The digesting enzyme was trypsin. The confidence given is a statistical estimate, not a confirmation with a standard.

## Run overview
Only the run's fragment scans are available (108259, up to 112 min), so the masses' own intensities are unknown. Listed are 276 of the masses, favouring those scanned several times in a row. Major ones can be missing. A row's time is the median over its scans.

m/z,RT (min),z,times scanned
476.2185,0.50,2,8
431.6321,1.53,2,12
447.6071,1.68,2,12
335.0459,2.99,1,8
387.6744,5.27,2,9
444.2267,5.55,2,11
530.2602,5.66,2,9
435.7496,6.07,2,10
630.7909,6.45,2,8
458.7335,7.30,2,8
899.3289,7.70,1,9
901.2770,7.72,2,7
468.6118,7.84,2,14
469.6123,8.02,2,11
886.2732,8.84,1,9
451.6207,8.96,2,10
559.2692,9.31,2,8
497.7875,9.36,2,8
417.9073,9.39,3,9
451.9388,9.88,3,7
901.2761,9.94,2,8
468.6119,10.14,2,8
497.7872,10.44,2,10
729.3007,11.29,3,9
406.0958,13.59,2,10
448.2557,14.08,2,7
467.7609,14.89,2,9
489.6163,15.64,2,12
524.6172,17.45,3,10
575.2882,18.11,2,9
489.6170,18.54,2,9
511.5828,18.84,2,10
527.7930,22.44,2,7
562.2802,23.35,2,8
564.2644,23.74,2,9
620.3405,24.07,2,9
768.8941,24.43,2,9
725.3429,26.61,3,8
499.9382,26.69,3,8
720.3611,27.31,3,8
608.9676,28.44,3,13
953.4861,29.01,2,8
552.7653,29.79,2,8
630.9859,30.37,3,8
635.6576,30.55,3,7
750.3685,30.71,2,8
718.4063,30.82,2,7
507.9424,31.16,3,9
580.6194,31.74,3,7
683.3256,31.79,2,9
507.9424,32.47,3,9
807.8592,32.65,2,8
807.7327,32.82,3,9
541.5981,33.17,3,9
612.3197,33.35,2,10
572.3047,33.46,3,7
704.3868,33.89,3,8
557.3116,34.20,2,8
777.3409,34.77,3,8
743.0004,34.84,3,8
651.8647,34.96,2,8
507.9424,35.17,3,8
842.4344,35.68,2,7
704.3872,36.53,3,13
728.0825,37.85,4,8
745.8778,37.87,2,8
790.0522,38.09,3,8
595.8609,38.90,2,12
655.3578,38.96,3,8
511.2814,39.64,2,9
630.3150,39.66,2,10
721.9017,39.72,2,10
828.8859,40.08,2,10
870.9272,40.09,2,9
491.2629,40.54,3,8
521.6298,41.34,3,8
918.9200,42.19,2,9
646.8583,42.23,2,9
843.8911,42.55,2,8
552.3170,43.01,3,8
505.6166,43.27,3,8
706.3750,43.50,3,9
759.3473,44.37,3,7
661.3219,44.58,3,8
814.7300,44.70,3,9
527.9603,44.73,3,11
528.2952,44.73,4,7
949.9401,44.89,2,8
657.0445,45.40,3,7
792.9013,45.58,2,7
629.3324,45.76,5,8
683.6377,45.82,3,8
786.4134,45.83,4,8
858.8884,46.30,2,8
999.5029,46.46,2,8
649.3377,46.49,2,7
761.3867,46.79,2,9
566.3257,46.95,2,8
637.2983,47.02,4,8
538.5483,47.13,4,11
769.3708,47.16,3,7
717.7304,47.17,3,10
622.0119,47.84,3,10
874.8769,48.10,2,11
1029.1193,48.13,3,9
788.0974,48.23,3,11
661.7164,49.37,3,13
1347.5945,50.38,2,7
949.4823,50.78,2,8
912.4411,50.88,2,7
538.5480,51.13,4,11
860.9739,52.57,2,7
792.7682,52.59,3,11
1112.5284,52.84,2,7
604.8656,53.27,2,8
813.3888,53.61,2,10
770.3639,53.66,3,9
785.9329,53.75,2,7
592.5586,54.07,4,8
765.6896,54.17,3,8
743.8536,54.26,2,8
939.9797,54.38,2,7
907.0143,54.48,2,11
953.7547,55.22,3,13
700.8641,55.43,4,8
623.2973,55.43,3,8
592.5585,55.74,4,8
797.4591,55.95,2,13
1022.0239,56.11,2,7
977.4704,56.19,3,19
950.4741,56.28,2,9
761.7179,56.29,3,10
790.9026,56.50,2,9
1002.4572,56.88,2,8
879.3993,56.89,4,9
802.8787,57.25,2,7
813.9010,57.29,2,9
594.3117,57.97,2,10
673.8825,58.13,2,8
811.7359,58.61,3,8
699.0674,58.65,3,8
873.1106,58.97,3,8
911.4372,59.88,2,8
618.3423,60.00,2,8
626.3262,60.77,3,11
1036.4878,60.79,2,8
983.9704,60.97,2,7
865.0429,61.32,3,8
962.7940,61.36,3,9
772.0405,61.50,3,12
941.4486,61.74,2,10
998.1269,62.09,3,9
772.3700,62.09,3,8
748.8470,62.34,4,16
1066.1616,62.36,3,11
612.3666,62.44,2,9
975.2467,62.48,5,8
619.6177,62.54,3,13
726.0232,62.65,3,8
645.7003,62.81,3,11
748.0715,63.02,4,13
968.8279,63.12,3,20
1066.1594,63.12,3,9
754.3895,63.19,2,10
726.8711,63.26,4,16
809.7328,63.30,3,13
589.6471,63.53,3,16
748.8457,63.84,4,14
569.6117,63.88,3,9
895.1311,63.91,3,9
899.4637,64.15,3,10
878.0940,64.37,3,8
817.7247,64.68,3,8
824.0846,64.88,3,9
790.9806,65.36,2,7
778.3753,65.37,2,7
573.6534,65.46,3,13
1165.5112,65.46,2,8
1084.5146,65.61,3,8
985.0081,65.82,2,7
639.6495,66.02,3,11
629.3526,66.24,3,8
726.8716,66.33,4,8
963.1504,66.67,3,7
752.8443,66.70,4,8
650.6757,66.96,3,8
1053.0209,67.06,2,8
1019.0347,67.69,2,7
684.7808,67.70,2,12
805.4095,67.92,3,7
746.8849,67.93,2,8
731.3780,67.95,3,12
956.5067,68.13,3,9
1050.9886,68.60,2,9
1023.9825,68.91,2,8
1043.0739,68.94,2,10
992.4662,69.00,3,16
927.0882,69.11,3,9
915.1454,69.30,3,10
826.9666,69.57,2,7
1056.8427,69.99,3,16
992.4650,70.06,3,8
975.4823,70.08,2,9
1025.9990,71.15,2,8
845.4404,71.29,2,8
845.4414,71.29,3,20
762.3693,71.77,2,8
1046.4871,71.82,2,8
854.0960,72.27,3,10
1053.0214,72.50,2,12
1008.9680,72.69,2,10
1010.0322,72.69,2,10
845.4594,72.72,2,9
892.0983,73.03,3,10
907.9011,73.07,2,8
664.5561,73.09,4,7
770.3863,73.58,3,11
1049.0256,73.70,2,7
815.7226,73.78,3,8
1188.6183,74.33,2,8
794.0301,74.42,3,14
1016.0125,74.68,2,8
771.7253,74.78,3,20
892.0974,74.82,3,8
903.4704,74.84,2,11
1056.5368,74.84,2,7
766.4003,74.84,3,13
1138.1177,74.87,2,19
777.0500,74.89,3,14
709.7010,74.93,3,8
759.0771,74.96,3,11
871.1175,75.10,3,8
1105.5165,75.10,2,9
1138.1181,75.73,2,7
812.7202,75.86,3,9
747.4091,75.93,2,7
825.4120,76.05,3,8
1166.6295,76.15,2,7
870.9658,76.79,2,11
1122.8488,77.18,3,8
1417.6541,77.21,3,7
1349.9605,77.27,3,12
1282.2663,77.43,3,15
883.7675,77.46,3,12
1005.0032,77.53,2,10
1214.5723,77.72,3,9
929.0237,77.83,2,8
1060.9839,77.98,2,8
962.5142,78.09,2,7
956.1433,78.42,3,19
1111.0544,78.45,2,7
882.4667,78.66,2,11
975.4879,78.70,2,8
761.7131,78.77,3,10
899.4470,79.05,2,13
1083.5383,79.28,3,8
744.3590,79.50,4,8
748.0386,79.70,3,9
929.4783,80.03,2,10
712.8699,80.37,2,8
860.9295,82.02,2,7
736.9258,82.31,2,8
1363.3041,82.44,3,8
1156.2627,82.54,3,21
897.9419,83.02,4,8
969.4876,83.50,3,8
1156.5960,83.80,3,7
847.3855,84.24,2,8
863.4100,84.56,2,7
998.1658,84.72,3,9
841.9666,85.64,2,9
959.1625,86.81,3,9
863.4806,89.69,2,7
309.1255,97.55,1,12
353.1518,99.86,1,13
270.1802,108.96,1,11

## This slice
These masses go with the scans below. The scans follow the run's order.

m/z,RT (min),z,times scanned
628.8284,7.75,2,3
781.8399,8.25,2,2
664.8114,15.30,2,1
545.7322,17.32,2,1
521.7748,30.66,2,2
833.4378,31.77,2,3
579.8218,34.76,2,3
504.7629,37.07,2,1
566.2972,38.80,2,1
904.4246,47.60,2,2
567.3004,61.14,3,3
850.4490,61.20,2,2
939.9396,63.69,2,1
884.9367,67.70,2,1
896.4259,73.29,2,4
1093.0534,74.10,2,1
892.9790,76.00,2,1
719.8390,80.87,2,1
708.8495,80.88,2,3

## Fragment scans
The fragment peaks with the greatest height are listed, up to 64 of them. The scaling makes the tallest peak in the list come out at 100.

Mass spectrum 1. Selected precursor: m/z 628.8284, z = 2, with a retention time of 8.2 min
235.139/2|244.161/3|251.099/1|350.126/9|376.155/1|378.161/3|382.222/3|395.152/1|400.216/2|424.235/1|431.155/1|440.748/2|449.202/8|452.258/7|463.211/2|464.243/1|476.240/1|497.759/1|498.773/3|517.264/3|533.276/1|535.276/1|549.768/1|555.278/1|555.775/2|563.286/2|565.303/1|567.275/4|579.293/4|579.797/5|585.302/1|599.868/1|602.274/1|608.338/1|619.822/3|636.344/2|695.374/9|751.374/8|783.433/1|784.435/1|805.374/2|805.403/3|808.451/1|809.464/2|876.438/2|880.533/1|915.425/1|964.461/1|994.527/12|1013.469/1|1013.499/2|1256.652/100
Matched peaks:
| m/z | ion |
|---|---|
| 244.161 | y2 +PK |
| 452.258 | y4 +AH |
| 567.275 | y5 +D |
| 695.374 | y6 +K |
| 808.451 | y7 +L |
| 994.527 | y9 +DA |
| 497.759 | y9++ |
| 579.293 | y10++ +Y |
| 378.161 | b3 +VYD |
| 449.202 | b4 +A |
| 805.403 | b7 +LKD |
| 876.438 | b8 +A |
| 1013.499 | b9 +H |
| 555.775 | b10++ +P |
| 235.139 | a2 |
| 619.822 | precursor-H2O++ |
| 1256.652 | precursor |
| 463.211 | internal YDAL |
Peptide: VYDALKDAHPK - 99%

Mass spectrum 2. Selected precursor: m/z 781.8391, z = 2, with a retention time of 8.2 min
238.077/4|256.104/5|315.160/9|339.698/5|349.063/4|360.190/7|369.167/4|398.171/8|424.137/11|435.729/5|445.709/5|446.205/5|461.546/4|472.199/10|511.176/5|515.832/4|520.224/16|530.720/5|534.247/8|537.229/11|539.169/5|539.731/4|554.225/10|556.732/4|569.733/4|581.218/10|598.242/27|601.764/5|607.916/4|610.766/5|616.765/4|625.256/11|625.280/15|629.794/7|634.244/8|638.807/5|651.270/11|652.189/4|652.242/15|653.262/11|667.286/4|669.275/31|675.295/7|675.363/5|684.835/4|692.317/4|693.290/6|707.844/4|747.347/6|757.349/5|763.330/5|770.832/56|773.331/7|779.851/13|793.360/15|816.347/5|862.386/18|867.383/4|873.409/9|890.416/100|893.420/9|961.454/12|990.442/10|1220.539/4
Matched peaks:
| m/z | ion |
|---|---|
| 520.224 | y4 |
| 747.347 | y6 +NL |
| 862.386 | y7 +D |
| 990.442 | y8 +Q |
| 1220.539 | y10 +ET |
| 610.766 | y10++ |
| 675.295 | y11++ +E |
| 472.199 | b5 |
| 816.347 | b8 +TQD |
| 601.764 | y10-H2O++ |
| 773.331 | precursor-NH3++ |
Peptide: AAAEETQDNLC[+57.0215]QGR - 85%

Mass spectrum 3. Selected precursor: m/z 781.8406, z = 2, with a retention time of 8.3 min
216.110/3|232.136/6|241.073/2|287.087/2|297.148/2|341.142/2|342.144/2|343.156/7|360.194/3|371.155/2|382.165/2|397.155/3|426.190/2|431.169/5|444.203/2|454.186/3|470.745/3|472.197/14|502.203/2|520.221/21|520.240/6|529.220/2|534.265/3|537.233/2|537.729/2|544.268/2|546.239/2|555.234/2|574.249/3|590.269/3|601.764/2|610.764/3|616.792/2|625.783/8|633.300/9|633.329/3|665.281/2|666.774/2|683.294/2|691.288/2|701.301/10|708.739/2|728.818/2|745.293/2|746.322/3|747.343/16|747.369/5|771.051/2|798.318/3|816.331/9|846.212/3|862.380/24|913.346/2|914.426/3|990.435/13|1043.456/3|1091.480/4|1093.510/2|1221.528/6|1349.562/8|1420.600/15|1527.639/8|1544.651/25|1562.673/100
Same precursor as scan 2 and at about the same time. The peaks in common include scan 2's b5, b8, y4, y6, y7, y8 and y10++.
Matched peaks:
| m/z | ion |
|---|---|
| 232.136 | y2 +GR |
| 360.194 | y3 +Q |
| 520.221 | y4 +C[+57.0215] |
| 633.300 | y5 +L |
| 747.343 | y6 +N |
| 862.380 | y7 +D |
| 990.435 | y8 +Q |
| 1091.480 | y9 +T |
| 546.239 | y9++ |
| 610.764 | y10++ +E |
| 1349.562 | y11 +E |
| 1420.600 | y12 +A |
| 746.322 | y13++ +A |
| 343.156 | b4 |
| 472.197 | b5 +E |
| 701.301 | b7 +TQ |
| 816.331 | b8 +D |
| 1043.456 | b10 +NL |
| 537.233 | y9-H2O++ |
| 537.729 | y9-NH3++ |
| 601.764 | y10-H2O++ |
| 666.774 | y11-NH3++ |
| 454.186 | b5-H2O |
| 555.234 | b6-H2O |
| 683.294 | b7-H2O |
| 798.318 | b8-H2O |
| 913.346 | b9-NH3 |
| 444.203 | a5 |
| 1562.673 | precursor |
Peptide: AAAEETQDNLC[+57.0215]QGR - 99%

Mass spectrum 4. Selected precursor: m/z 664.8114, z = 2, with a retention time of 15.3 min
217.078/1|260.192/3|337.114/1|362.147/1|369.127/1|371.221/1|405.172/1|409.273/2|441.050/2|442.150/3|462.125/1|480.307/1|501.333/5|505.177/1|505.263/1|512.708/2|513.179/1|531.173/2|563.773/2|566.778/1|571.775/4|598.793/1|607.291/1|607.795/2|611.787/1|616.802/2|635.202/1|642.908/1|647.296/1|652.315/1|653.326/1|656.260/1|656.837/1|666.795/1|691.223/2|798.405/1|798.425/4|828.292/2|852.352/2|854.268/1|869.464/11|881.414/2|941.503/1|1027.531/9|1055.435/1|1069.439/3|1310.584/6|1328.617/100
Matched peaks:
| m/z | ion |
|---|---|
| 260.192 | y2 +IK |
| 501.333 | y4 +LQ |
| 798.425 | y6 +C[+57.0215]H |
| 869.464 | y7 +A |
| 1027.531 | y9 +SA |
| 571.775 | y10++ +D |
| 607.291 | y11++ +A |
| 691.223 | b7 |
| 828.292 | b8 +H |
| 1069.439 | b10 +LQ |
| 371.221 | y3-NH3 |
| 505.263 | y9-H2O++ |
| 598.793 | y11-NH3++ |
| 442.150 | b5-H2O |
| 1328.617 | precursor |
Peptide: DADSAAC[+57.0215]HLQIK - 99%

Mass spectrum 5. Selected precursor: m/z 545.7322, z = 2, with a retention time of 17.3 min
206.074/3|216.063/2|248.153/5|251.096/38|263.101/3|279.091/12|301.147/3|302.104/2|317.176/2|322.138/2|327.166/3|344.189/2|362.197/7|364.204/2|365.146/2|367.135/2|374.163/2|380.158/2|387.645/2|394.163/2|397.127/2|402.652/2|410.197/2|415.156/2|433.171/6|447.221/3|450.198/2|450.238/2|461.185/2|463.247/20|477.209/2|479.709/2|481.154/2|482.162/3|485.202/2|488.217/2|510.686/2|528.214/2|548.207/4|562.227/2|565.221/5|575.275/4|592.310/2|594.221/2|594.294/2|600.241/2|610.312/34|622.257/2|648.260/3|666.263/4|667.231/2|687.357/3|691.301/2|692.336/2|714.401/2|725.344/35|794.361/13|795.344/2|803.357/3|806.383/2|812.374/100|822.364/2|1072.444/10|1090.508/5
Matched peaks:
| m/z | ion |
|---|---|
| 362.197 | y3 +NTK |
| 463.247 | y4 +T |
| 610.312 | y5 +F |
| 725.344 | y6 +D |
| 812.374 | y7 +S |
| 488.217 | y8++ +Y |
| 279.091 | b2 +DY |
| 481.154 | b4 +SD |
| 344.189 | y3-H2O |
| 592.310 | y5-H2O |
| 794.361 | y7-H2O |
| 795.344 | y7-NH3 |
| 479.709 | y8-NH3++ |
| 251.096 | a2 |
| 263.101 | internal DF |
Peptide: DYSDFTNTK - 99%

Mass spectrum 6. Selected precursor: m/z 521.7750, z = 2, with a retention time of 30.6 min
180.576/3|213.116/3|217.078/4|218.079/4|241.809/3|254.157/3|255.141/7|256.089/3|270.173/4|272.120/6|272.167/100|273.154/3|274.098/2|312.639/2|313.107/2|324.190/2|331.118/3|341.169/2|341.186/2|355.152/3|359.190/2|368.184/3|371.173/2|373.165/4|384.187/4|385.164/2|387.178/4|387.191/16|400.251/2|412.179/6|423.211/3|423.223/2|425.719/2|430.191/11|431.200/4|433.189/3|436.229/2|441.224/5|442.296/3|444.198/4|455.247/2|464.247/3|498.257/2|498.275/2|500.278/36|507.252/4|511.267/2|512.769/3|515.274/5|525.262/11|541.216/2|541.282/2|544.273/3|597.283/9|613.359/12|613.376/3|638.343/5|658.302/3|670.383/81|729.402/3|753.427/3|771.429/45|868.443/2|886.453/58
Matched peaks:
| m/z | ion |
|---|---|
| 272.167 | y2 +PR |
| 387.191 | y3 +D |
| 500.278 | y4 +L |
| 613.359 | y5 +I |
| 670.383 | y6 +G |
| 771.429 | y7 +T |
| 886.453 | y8 +D |
| 272.120 | b3 +GVD |
| 373.165 | b4 +T |
| 430.191 | b5 +G |
| 868.443 | b9 |
| 254.157 | y2-H2O |
| 255.141 | y2-NH3 |
| 753.427 | y7-H2O |
| 355.152 | b4-H2O |
| 412.179 | b5-H2O |
| 525.262 | b6-H2O |
| 638.343 | b7-H2O |
| 512.769 | precursor-H2O++ |
| 217.078 | internal DT |
| 256.089 | internal DTG-H2O |
| 274.098 | internal DTG |
Peptide: GVDTGILDPR - 99%

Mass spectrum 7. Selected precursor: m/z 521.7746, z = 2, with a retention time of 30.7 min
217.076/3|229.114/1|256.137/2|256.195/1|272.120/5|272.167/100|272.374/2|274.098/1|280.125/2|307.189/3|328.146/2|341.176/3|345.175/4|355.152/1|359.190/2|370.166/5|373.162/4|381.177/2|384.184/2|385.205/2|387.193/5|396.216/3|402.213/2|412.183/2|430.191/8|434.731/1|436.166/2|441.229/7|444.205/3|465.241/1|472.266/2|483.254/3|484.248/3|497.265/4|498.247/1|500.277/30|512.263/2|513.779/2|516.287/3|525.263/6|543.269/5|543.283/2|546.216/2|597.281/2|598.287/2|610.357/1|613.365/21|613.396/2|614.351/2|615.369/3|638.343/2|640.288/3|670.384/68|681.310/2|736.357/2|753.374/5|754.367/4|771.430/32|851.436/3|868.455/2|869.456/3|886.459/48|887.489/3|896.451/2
Same precursor as scan 6 and at about the same time. The peaks in common include scan 6's b9, y2, y3, y4, y5, y6, y7 and y8.
Matched peaks:
| m/z | ion |
|---|---|
| 272.167 | y2 +PR |
| 387.193 | y3 +D |
| 500.277 | y4 +L |
| 613.365 | y5 +I |
| 307.189 | y5++ |
| 670.384 | y6 +G |
| 771.430 | y7 +T |
| 886.459 | y8 +D |
| 272.120 | b3 +GVD |
| 373.162 | b4 +T |
| 430.191 | b5 +G |
| 543.283 | b6 +I |
| 868.455 | b9 +LDP |
| 370.166 | y3-NH3 |
| 483.254 | y4-NH3 |
| 434.731 | y8-H2O++ |
| 355.152 | b4-H2O |
| 412.183 | b5-H2O |
| 525.263 | b6-H2O |
| 638.343 | b7-H2O |
| 753.374 | b8-H2O |
| 345.175 | a4 |
Peptide: GVDTGILDPR - 99%

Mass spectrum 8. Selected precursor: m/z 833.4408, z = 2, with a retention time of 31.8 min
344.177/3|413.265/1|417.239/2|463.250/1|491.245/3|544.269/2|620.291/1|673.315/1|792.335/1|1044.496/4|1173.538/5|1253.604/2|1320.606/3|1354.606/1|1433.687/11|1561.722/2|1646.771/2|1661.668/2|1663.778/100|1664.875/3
Matched peaks:
| m/z | ion |
|---|---|
| 417.239 | y4 |
| 1253.604 | y13 |
Peptide: TVVISGSGNVATYAAQK - 60%
Further peaks fit a co-eluting peptide: TELFEGDAKEYAYK [z=2] - b5 620.291, y5 673.315, y9 1044.496, y10 1173.538, y11 1320.606, y12 1433.687

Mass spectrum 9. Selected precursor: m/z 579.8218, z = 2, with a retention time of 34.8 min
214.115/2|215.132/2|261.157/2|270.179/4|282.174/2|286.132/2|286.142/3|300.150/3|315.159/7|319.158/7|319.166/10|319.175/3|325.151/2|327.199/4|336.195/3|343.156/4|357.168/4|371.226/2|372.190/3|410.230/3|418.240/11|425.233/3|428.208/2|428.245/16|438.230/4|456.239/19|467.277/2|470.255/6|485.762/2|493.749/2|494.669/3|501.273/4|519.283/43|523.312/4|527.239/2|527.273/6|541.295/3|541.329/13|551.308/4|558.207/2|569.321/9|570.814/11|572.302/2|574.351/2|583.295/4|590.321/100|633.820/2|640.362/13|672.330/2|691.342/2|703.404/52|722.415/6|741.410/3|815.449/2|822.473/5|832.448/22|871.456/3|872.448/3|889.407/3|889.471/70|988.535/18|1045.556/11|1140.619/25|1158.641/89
Matched peaks:
| m/z | ion |
|---|---|
| 319.175 | y3 +SGR |
| 418.240 | y4 +V |
| 519.283 | y5 +T |
| 590.321 | y6 +A |
| 703.404 | y7 +I |
| 832.448 | y8 +E |
| 889.471 | y9 +G |
| 988.535 | y10 +V |
| 1045.556 | y11 +G |
| 270.179 | b3 +IGV |
| 327.199 | b4 +G |
| 456.239 | b5 +E |
| 569.321 | b6 +I |
| 640.362 | b7 +A |
| 741.410 | b8 +T |
| 501.273 | y5-H2O |
| 871.456 | y9-H2O |
| 872.448 | y9-NH3 |
| 485.762 | y10-H2O++ |
| 438.230 | b5-H2O |
| 551.308 | b6-H2O |
| 822.473 | b9-H2O |
| 428.245 | a5 |
| 541.329 | a6 |
| 570.814 | precursor-H2O++ |
| 1158.641 | precursor |
| 214.115 | internal GVG |
| 343.156 | internal GVGE |
Peptide: IGVGEIATVSGR - 99%

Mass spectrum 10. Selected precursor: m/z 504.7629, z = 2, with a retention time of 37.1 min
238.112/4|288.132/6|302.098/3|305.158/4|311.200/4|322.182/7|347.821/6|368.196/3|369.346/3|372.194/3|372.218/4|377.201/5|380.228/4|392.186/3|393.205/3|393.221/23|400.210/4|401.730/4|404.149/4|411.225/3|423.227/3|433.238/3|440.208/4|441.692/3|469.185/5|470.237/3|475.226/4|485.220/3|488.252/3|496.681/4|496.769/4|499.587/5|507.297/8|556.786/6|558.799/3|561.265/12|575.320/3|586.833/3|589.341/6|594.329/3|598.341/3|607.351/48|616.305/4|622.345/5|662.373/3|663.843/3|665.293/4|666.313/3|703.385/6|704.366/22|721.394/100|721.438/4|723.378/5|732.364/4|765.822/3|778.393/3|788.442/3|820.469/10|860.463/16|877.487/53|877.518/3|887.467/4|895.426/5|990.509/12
Matched peaks:
| m/z | ion |
|---|---|
| 322.182 | y2 +FR |
| 393.221 | y3 +A |
| 607.351 | y5 +TL |
| 721.394 | y6 +N |
| 820.469 | y7 +V |
| 877.487 | y8 +G |
| 288.132 | b3 +MGV |
| 616.305 | b6 +NTL |
| 305.158 | y2-NH3 |
| 589.341 | y5-H2O |
| 703.385 | y6-H2O |
| 704.366 | y6-NH3 |
| 401.730 | y7-H2O++ |
| 860.463 | y8-NH3 |
| 485.220 | b5-H2O |
| 433.238 | internal TLAF |
Peptide: MGVNTLAFR - 99%

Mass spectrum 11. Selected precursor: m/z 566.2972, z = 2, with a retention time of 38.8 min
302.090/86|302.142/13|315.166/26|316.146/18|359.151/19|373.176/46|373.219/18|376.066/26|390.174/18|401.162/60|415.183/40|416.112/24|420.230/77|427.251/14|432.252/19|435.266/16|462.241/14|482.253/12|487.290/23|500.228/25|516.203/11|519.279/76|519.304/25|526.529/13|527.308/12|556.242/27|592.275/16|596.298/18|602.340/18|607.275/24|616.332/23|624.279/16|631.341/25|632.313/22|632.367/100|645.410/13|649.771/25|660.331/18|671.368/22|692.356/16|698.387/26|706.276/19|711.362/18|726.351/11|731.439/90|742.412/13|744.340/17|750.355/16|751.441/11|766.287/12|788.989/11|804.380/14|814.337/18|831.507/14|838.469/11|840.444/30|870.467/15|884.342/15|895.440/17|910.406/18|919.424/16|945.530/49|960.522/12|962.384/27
Matched peaks:
| m/z | ion |
|---|---|
| 432.252 | y4 |
| 519.279 | y5 +S |
| 632.367 | y6 +I |
| 731.439 | y7 +V |
| 945.530 | y9 +DV |
| 302.090 | b3 +DAD |
| 401.162 | b4 +V |
| 500.228 | b5 +V |
| 870.467 | b9 |
| 302.142 | y3-NH3 |
| 427.251 | internal DVVI |
Peptide: DADVVISIGSR - 99%

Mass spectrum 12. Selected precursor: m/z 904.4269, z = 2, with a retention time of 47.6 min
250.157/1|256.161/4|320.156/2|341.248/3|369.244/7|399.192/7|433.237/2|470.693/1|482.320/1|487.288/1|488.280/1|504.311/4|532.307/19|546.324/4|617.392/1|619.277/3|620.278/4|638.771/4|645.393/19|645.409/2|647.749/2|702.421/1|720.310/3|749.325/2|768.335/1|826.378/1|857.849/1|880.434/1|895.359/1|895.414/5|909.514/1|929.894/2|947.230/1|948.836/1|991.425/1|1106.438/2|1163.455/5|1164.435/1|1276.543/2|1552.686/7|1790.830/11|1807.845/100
Matched peaks:
| m/z | ion |
|---|---|
| 399.192 | y4 |
| 619.277 | y6 +GY |
| 991.425 | y9 +ENE |
| 1106.438 | y10 +D |
| 1163.455 | y11 +G |
| 1276.543 | y12 +I |
| 638.771 | y12++ |
| 720.310 | y13++ +Y |
| 1552.686 | y14 +I |
| 826.378 | y15++ +V |
| 256.161 | b3 +VGV |
| 369.244 | b4 +I |
| 532.307 | b5 +Y |
| 645.393 | b6 +I |
| 702.421 | b7 +G |
| 768.335 | y14-NH3++ |
| 895.414 | precursor-H2O++ |
| 1807.845 | precursor |
Peptide: VGVIYIGDENEGYTAAH - 99%

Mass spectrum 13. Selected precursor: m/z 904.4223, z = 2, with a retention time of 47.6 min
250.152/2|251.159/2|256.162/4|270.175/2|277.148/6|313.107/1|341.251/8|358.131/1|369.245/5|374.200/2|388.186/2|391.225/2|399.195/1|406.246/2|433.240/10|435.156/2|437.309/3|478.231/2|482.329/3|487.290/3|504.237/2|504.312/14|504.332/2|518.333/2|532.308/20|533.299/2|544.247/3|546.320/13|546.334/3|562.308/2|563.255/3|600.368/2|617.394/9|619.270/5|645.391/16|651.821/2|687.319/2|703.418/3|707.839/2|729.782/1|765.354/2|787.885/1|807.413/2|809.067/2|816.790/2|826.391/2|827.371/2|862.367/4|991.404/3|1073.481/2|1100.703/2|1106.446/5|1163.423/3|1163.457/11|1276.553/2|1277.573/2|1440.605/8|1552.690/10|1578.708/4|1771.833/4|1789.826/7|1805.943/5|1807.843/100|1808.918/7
The same precursor as scan 12 and at about the same time. Shared peaks include scan 12's y4, y6, y9, y10, y11, y12, y14 and y15++.
Matched peaks:
| m/z | ion |
|---|---|
| 399.195 | y4 |
| 619.270 | y6 +GY |
| 862.367 | y8 +NE |
| 991.404 | y9 +E |
| 1106.446 | y10 +D |
| 1163.457 | y11 +G |
| 1276.553 | y12 +I |
| 1552.690 | y14 +IY |
| 826.391 | y15++ +V |
| 256.162 | b3 +VGV |
| 369.245 | b4 +I |
| 532.308 | b5 +Y |
| 645.391 | b6 +I |
| 544.247 | y5-H2O |
| 341.251 | a4 |
| 504.312 | a5 |
| 1807.843 | precursor |
| 433.240 | internal GVIY |
Peptide: VGVIYIGDENEGYTAAH - 99%

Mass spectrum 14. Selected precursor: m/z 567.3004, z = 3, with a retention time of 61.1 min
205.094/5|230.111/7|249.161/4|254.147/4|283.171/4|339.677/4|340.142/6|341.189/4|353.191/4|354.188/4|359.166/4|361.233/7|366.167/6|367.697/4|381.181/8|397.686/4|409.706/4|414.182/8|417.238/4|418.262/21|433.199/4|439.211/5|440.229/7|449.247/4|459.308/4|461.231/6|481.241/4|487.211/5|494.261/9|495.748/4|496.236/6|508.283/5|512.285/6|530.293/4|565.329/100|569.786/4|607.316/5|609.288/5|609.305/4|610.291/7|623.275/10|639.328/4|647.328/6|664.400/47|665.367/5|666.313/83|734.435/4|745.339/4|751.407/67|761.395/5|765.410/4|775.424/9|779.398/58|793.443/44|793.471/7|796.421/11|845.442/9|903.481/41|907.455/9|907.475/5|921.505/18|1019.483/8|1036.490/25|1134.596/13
Matched peaks:
| m/z | ion |
|---|---|
| 418.262 | y4 |
| 565.329 | y5 +F |
| 283.171 | y5++ |
| 664.400 | y6 +V |
| 793.443 | y7 +E |
| 921.505 | y8 +Q |
| 381.181 | b4 |
| 494.261 | b5 +L |
| 609.305 | b6 +D |
| 666.313 | b7 +G |
| 779.398 | b8 +L |
| 907.455 | b9 +Q |
| 1036.490 | b10 +E |
| 775.424 | y7-H2O |
| 903.481 | y8-H2O |
| 761.395 | b8-H2O |
| 1019.483 | b10-NH3 |
| 353.191 | a4 |
| 751.407 | a8 |
| 205.094 | internal FG |
Peptide: ATAHLDGLQEVFGLTK - 99%

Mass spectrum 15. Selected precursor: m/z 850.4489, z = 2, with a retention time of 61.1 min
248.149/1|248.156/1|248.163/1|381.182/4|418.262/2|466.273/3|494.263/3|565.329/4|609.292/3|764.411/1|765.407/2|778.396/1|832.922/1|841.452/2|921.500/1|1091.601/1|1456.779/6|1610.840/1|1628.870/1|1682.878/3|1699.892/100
Same neutral mass as scan 14, at another charge and at about the same time. The peaks in common include that scan's b4, b5, b6, y4, y5 and y8.
Matched peaks:
| m/z | ion |
|---|---|
| 248.163 | y2 +TK |
| 418.262 | y4 +GL |
| 565.329 | y5 +F |
| 921.500 | y8 +QEV |
| 1091.601 | y10 +GL |
| 1456.779 | y13 +HLD |
| 764.411 | y14++ +A |
| 1628.870 | y15 +T |
| 381.182 | b4 |
| 494.263 | b5 +L |
| 609.292 | b6 +D |
| 1610.840 | y15-H2O |
| 466.273 | a5 |
| 841.452 | precursor-H2O++ |
| 1699.892 | precursor |
Peptide: ATAHLDGLQEVFGLTK - 99%

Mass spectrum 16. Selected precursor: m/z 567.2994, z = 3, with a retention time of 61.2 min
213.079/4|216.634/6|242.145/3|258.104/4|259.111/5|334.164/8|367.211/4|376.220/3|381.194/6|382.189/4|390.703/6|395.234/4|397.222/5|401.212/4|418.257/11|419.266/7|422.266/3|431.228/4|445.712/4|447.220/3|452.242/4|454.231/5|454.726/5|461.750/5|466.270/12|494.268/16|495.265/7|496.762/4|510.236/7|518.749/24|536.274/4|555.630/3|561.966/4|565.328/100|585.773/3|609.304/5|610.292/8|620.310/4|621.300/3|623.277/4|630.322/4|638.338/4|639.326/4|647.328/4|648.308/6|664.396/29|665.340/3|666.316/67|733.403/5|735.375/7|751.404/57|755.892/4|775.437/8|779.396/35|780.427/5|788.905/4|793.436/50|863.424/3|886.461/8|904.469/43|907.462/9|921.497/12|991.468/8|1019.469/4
Same precursor as scan 14 and at about the same time. The peaks in common include that scan's b7, b8, b9, y4, y5, y6, y7 and y8.
Matched peaks:
| m/z | ion |
|---|---|
| 418.257 | y4 |
| 565.328 | y5 +F |
| 664.396 | y6 +V |
| 793.436 | y7 +E |
| 397.222 | y7++ |
| 921.497 | y8 +Q |
| 494.268 | b5 |
| 666.316 | b7 +DG |
| 779.396 | b8 +L |
| 907.462 | b9 +Q |
| 454.231 | b9++ |
| 518.749 | b10++ +E |
| 775.437 | y7-H2O |
| 904.469 | y8-NH3 |
| 452.242 | y8-H2O++ |
| 755.892 | y14-NH3++ |
| 648.308 | b7-H2O |
| 381.194 | b8-H2O++ |
| 445.712 | b9-NH3++ |
| 1019.469 | b10-NH3 |
| 510.236 | b10-NH3++ |
| 466.270 | a5 |
| 751.404 | a8 |
| 258.104 | internal QE |
Peptide: ATAHLDGLQEVFGLTK - 99%

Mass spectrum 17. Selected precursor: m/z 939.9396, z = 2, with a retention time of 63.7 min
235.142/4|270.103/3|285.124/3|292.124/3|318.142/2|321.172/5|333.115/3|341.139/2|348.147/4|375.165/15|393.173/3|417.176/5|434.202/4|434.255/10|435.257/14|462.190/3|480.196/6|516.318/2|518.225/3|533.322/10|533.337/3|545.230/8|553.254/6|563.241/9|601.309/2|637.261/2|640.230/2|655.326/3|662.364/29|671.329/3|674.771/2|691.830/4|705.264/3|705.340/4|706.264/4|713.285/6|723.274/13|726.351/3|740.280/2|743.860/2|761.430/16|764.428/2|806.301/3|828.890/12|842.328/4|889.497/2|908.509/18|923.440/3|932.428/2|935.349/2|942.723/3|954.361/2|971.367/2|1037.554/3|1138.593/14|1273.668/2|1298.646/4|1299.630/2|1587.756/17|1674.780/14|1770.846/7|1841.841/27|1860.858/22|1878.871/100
Matched peaks:
| m/z | ion |
|---|---|
| 321.172 | y3 +SSK |
| 434.255 | y4 +L |
| 533.337 | y5 +V |
| 662.364 | y6 +E |
| 761.430 | y7 +V |
| 908.509 | y8 +F |
| 1037.554 | y9 +E |
| 1138.593 | y10 +T |
| 1298.646 | y11 +C[+57.0215] |
| 743.860 | y13++ +ST |
| 1587.756 | y14 +T |
| 1674.780 | y15 +S |
| 292.124 | b3 +GFS |
| 393.173 | b4 +T |
| 842.328 | b8 |
| 971.367 | b9 +E |
| 691.830 | y12-NH3++ |
| 828.890 | y15-H2O++ |
| 375.165 | b4-H2O |
| 462.190 | b5-H2O |
| 563.241 | b6-H2O |
| 723.274 | b7-H2O |
| 1878.871 | precursor |
Peptide: GFSTSTC[+57.0215]TEFVEVLSSK - 99%

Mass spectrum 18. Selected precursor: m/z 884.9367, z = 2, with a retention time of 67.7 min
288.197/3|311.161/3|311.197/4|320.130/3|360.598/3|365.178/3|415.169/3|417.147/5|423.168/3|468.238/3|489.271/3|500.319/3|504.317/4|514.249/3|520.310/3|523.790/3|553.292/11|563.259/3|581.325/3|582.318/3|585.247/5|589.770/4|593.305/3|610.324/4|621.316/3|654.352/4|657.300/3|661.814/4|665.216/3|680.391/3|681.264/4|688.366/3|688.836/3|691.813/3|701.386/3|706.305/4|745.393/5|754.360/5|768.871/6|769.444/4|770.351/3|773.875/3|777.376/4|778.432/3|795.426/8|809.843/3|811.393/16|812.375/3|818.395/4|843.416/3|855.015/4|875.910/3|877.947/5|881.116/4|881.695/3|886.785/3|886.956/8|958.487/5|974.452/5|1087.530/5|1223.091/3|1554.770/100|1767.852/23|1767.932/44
Matched peaks:
| m/z | ion |
|---|---|
| 288.197 | y2 +LR |
| 754.360 | y6 |
| 811.393 | y7 +G |
| 974.452 | y8 +Y |
| 1087.530 | y9 +I |
| 1554.770 | y13 |
| 553.292 | b5 |
| 795.426 | b7 +EI |
| 958.487 | b8 +Y |
| 768.871 | y13-H2O++ |
| 581.325 | internal PQLEI |
Peptide: DVPQLEIYGYSTDLR - 80%

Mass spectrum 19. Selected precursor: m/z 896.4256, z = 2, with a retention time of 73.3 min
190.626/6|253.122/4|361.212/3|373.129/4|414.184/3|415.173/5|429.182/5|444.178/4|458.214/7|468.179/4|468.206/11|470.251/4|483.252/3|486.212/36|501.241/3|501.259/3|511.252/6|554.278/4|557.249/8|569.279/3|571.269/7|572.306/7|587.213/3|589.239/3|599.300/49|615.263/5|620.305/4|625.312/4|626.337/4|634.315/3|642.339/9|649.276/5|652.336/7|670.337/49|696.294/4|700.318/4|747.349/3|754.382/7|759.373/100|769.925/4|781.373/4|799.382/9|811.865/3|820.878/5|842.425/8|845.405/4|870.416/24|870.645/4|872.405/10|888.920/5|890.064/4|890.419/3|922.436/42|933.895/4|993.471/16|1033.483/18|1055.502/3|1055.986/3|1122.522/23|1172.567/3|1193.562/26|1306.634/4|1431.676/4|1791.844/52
Matched peaks:
| m/z | ion |
|---|---|
| 759.373 | y6 |
| 922.436 | y7 +Y |
| 993.471 | y8 +A |
| 1122.522 | y9 +E |
| 1193.562 | y10 +A |
| 1306.634 | y11 +L |
| 486.212 | b5 |
| 599.300 | b6 +L |
| 670.337 | b7 +A |
| 799.382 | b8 +E |
| 870.416 | b9 +A |
| 1033.483 | b10 +Y |
| 468.206 | b5-H2O |
| 781.373 | b8-H2O |
| 642.339 | a7 |
| 842.425 | a9 |
| 1791.844 | precursor |
Peptide: GIEDALAEAYPDWSVR - 90%

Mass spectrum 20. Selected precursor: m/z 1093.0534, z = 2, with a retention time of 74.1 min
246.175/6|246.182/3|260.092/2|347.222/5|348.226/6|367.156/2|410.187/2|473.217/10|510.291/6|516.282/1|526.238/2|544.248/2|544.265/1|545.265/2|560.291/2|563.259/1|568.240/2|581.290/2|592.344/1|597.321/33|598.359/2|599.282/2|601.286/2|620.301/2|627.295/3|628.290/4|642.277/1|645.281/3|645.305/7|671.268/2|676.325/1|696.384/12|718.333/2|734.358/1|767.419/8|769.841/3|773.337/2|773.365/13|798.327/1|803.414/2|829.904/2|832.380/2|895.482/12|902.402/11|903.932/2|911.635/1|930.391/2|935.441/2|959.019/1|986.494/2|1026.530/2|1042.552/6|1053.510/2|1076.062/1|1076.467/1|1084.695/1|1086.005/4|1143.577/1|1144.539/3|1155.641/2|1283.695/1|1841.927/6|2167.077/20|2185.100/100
Matched peaks:
| m/z | ion |
|---|---|
| 246.182 | y2 +VK |
| 347.222 | y3 +T |
| 510.291 | y4 +Y |
| 597.321 | y5 +S |
| 696.384 | y6 +V |
| 767.419 | y7 +A |
| 895.482 | y8 +Q |
| 1042.552 | y9 +F |
| 1155.641 | y10 +I |
| 1283.695 | y11 +Q |
| 1841.927 | y16 |
| 473.217 | b4 |
| 544.265 | b5 +A |
| 645.305 | b6 +T |
| 773.365 | b7 +Q |
| 902.402 | b8 +E |
| 526.238 | b5-H2O |
| 627.295 | b6-H2O |
| 2185.100 | precursor |
Peptide: TLEEATQEQIFQAVSYTVK - 99%

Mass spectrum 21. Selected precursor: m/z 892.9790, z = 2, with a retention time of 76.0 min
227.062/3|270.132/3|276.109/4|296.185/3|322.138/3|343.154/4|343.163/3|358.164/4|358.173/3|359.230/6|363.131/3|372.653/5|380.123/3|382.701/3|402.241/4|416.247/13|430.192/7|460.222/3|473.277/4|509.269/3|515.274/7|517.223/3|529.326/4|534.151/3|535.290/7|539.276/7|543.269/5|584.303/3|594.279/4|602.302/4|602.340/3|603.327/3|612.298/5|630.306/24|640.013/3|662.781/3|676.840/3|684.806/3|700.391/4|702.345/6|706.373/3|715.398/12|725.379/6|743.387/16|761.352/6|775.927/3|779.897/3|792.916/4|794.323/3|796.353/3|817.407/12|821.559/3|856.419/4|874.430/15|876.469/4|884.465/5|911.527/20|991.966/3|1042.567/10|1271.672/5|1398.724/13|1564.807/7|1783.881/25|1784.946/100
Matched peaks: no ion series assigned
Peptide: unidentified

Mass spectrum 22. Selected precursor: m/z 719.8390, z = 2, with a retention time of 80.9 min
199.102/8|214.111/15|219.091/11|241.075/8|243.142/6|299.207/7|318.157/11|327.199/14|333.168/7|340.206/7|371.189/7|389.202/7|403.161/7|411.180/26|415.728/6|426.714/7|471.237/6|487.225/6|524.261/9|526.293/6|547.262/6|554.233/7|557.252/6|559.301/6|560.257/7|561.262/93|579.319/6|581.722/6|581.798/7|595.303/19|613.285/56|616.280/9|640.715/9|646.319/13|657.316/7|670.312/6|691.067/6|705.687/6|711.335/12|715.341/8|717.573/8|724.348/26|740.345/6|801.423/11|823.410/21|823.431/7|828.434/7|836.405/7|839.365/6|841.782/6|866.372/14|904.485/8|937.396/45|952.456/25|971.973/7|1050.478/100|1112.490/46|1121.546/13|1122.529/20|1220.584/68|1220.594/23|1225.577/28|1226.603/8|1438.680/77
Matched peaks:
| m/z | ion |
|---|---|
| 389.202 | y4 |
| 724.348 | y7 +E[+21.9819]AI |
| 823.410 | y8 +V |
| 952.456 | y9 +E |
| 1112.490 | y10 +C[+57.0215] |
| 1225.577 | y11 +L |
| 327.199 | b3 +NVL |
| 487.225 | b4 +C[+57.0215] |
| 616.280 | b5 +E |
| 715.341 | b6 +V |
| 866.372 | b7 +E[+21.9819] |
| 937.396 | b8 +A |
| 1050.478 | b9 +I |
| 1121.546 | b10 +A |
| 1220.594 | b11 +V |
| 371.189 | y4-H2O |
| 299.207 | a3 |
| 711.335 | precursor-NH3++ |
| 1438.680 | precursor |
| 403.161 | internal LC[+57.0215]E |
Peptide: NVLC[+57.0215]EVEAIAVAE and a sodium ion in place of a proton (+21.982 Da), position not fixed by the fragments - 90%

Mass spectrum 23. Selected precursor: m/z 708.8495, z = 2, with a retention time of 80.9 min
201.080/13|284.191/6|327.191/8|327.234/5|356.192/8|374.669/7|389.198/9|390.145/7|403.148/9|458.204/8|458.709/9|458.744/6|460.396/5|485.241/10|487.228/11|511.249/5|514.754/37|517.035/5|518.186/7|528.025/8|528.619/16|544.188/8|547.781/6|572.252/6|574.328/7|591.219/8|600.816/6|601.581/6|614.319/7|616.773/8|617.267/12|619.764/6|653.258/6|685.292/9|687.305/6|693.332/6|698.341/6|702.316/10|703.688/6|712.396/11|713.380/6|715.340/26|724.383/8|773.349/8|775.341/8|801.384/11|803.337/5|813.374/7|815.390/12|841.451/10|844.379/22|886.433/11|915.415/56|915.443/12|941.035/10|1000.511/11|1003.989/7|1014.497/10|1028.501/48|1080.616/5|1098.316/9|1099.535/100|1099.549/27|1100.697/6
Against scan 22, this peptide measures about 21.98 Da lighter. Shared peaks include that scan's b4, b6 and y4. Moved by the same mass: scan 22's b7 to 844.379, b8 to 915.415, b9 to 1028.501, b10 to 1099.549.
Matched peaks:
| m/z | ion |
|---|---|
| 389.198 | y4 |
| 487.228 | b4 |
| 715.340 | b6 +EV |
| 844.379 | b7 +E |
| 915.415 | b8 +A |
| 1028.501 | b9 +I |
| 1099.549 | b10 +A |
| 1000.511 | a9 |
| 518.186 | internal C[+57.0215]EVE |
Peptide: NVLC[+57.0215]EVEAIAVAE - 99%

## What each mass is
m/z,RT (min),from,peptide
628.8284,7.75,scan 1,VYDALKDAHPK
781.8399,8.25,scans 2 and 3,AAAEETQDNLC[+57.0215]QGR
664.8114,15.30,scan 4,DADSAAC[+57.0215]HLQIK
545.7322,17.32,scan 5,DYSDFTNTK
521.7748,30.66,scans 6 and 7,GVDTGILDPR
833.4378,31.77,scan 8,TVVISGSGNVATYAAQK (uncertain)
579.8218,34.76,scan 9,IGVGEIATVSGR
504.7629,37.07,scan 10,MGVNTLAFR
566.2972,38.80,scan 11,DADVVISIGSR
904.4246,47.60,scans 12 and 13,VGVIYIGDENEGYTAAH
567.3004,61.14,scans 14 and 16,ATAHLDGLQEVFGLTK
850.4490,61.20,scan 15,ATAHLDGLQEVFGLTK
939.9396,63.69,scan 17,GFSTSTC[+57.0215]TEFVEVLSSK
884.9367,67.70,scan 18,DVPQLEIYGYSTDLR (uncertain)
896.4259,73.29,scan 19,GIEDALAEAYPDWSVR
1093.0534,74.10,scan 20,TLEEATQEQIFQAVSYTVK
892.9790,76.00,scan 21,not assigned
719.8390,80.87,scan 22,NVLC[+57.0215]EVEAIAVAE with a sodium ion in place of a proton (+21.982 Da) (unlocalised)
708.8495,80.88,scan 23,NVLC[+57.0215]EVEAIAVAE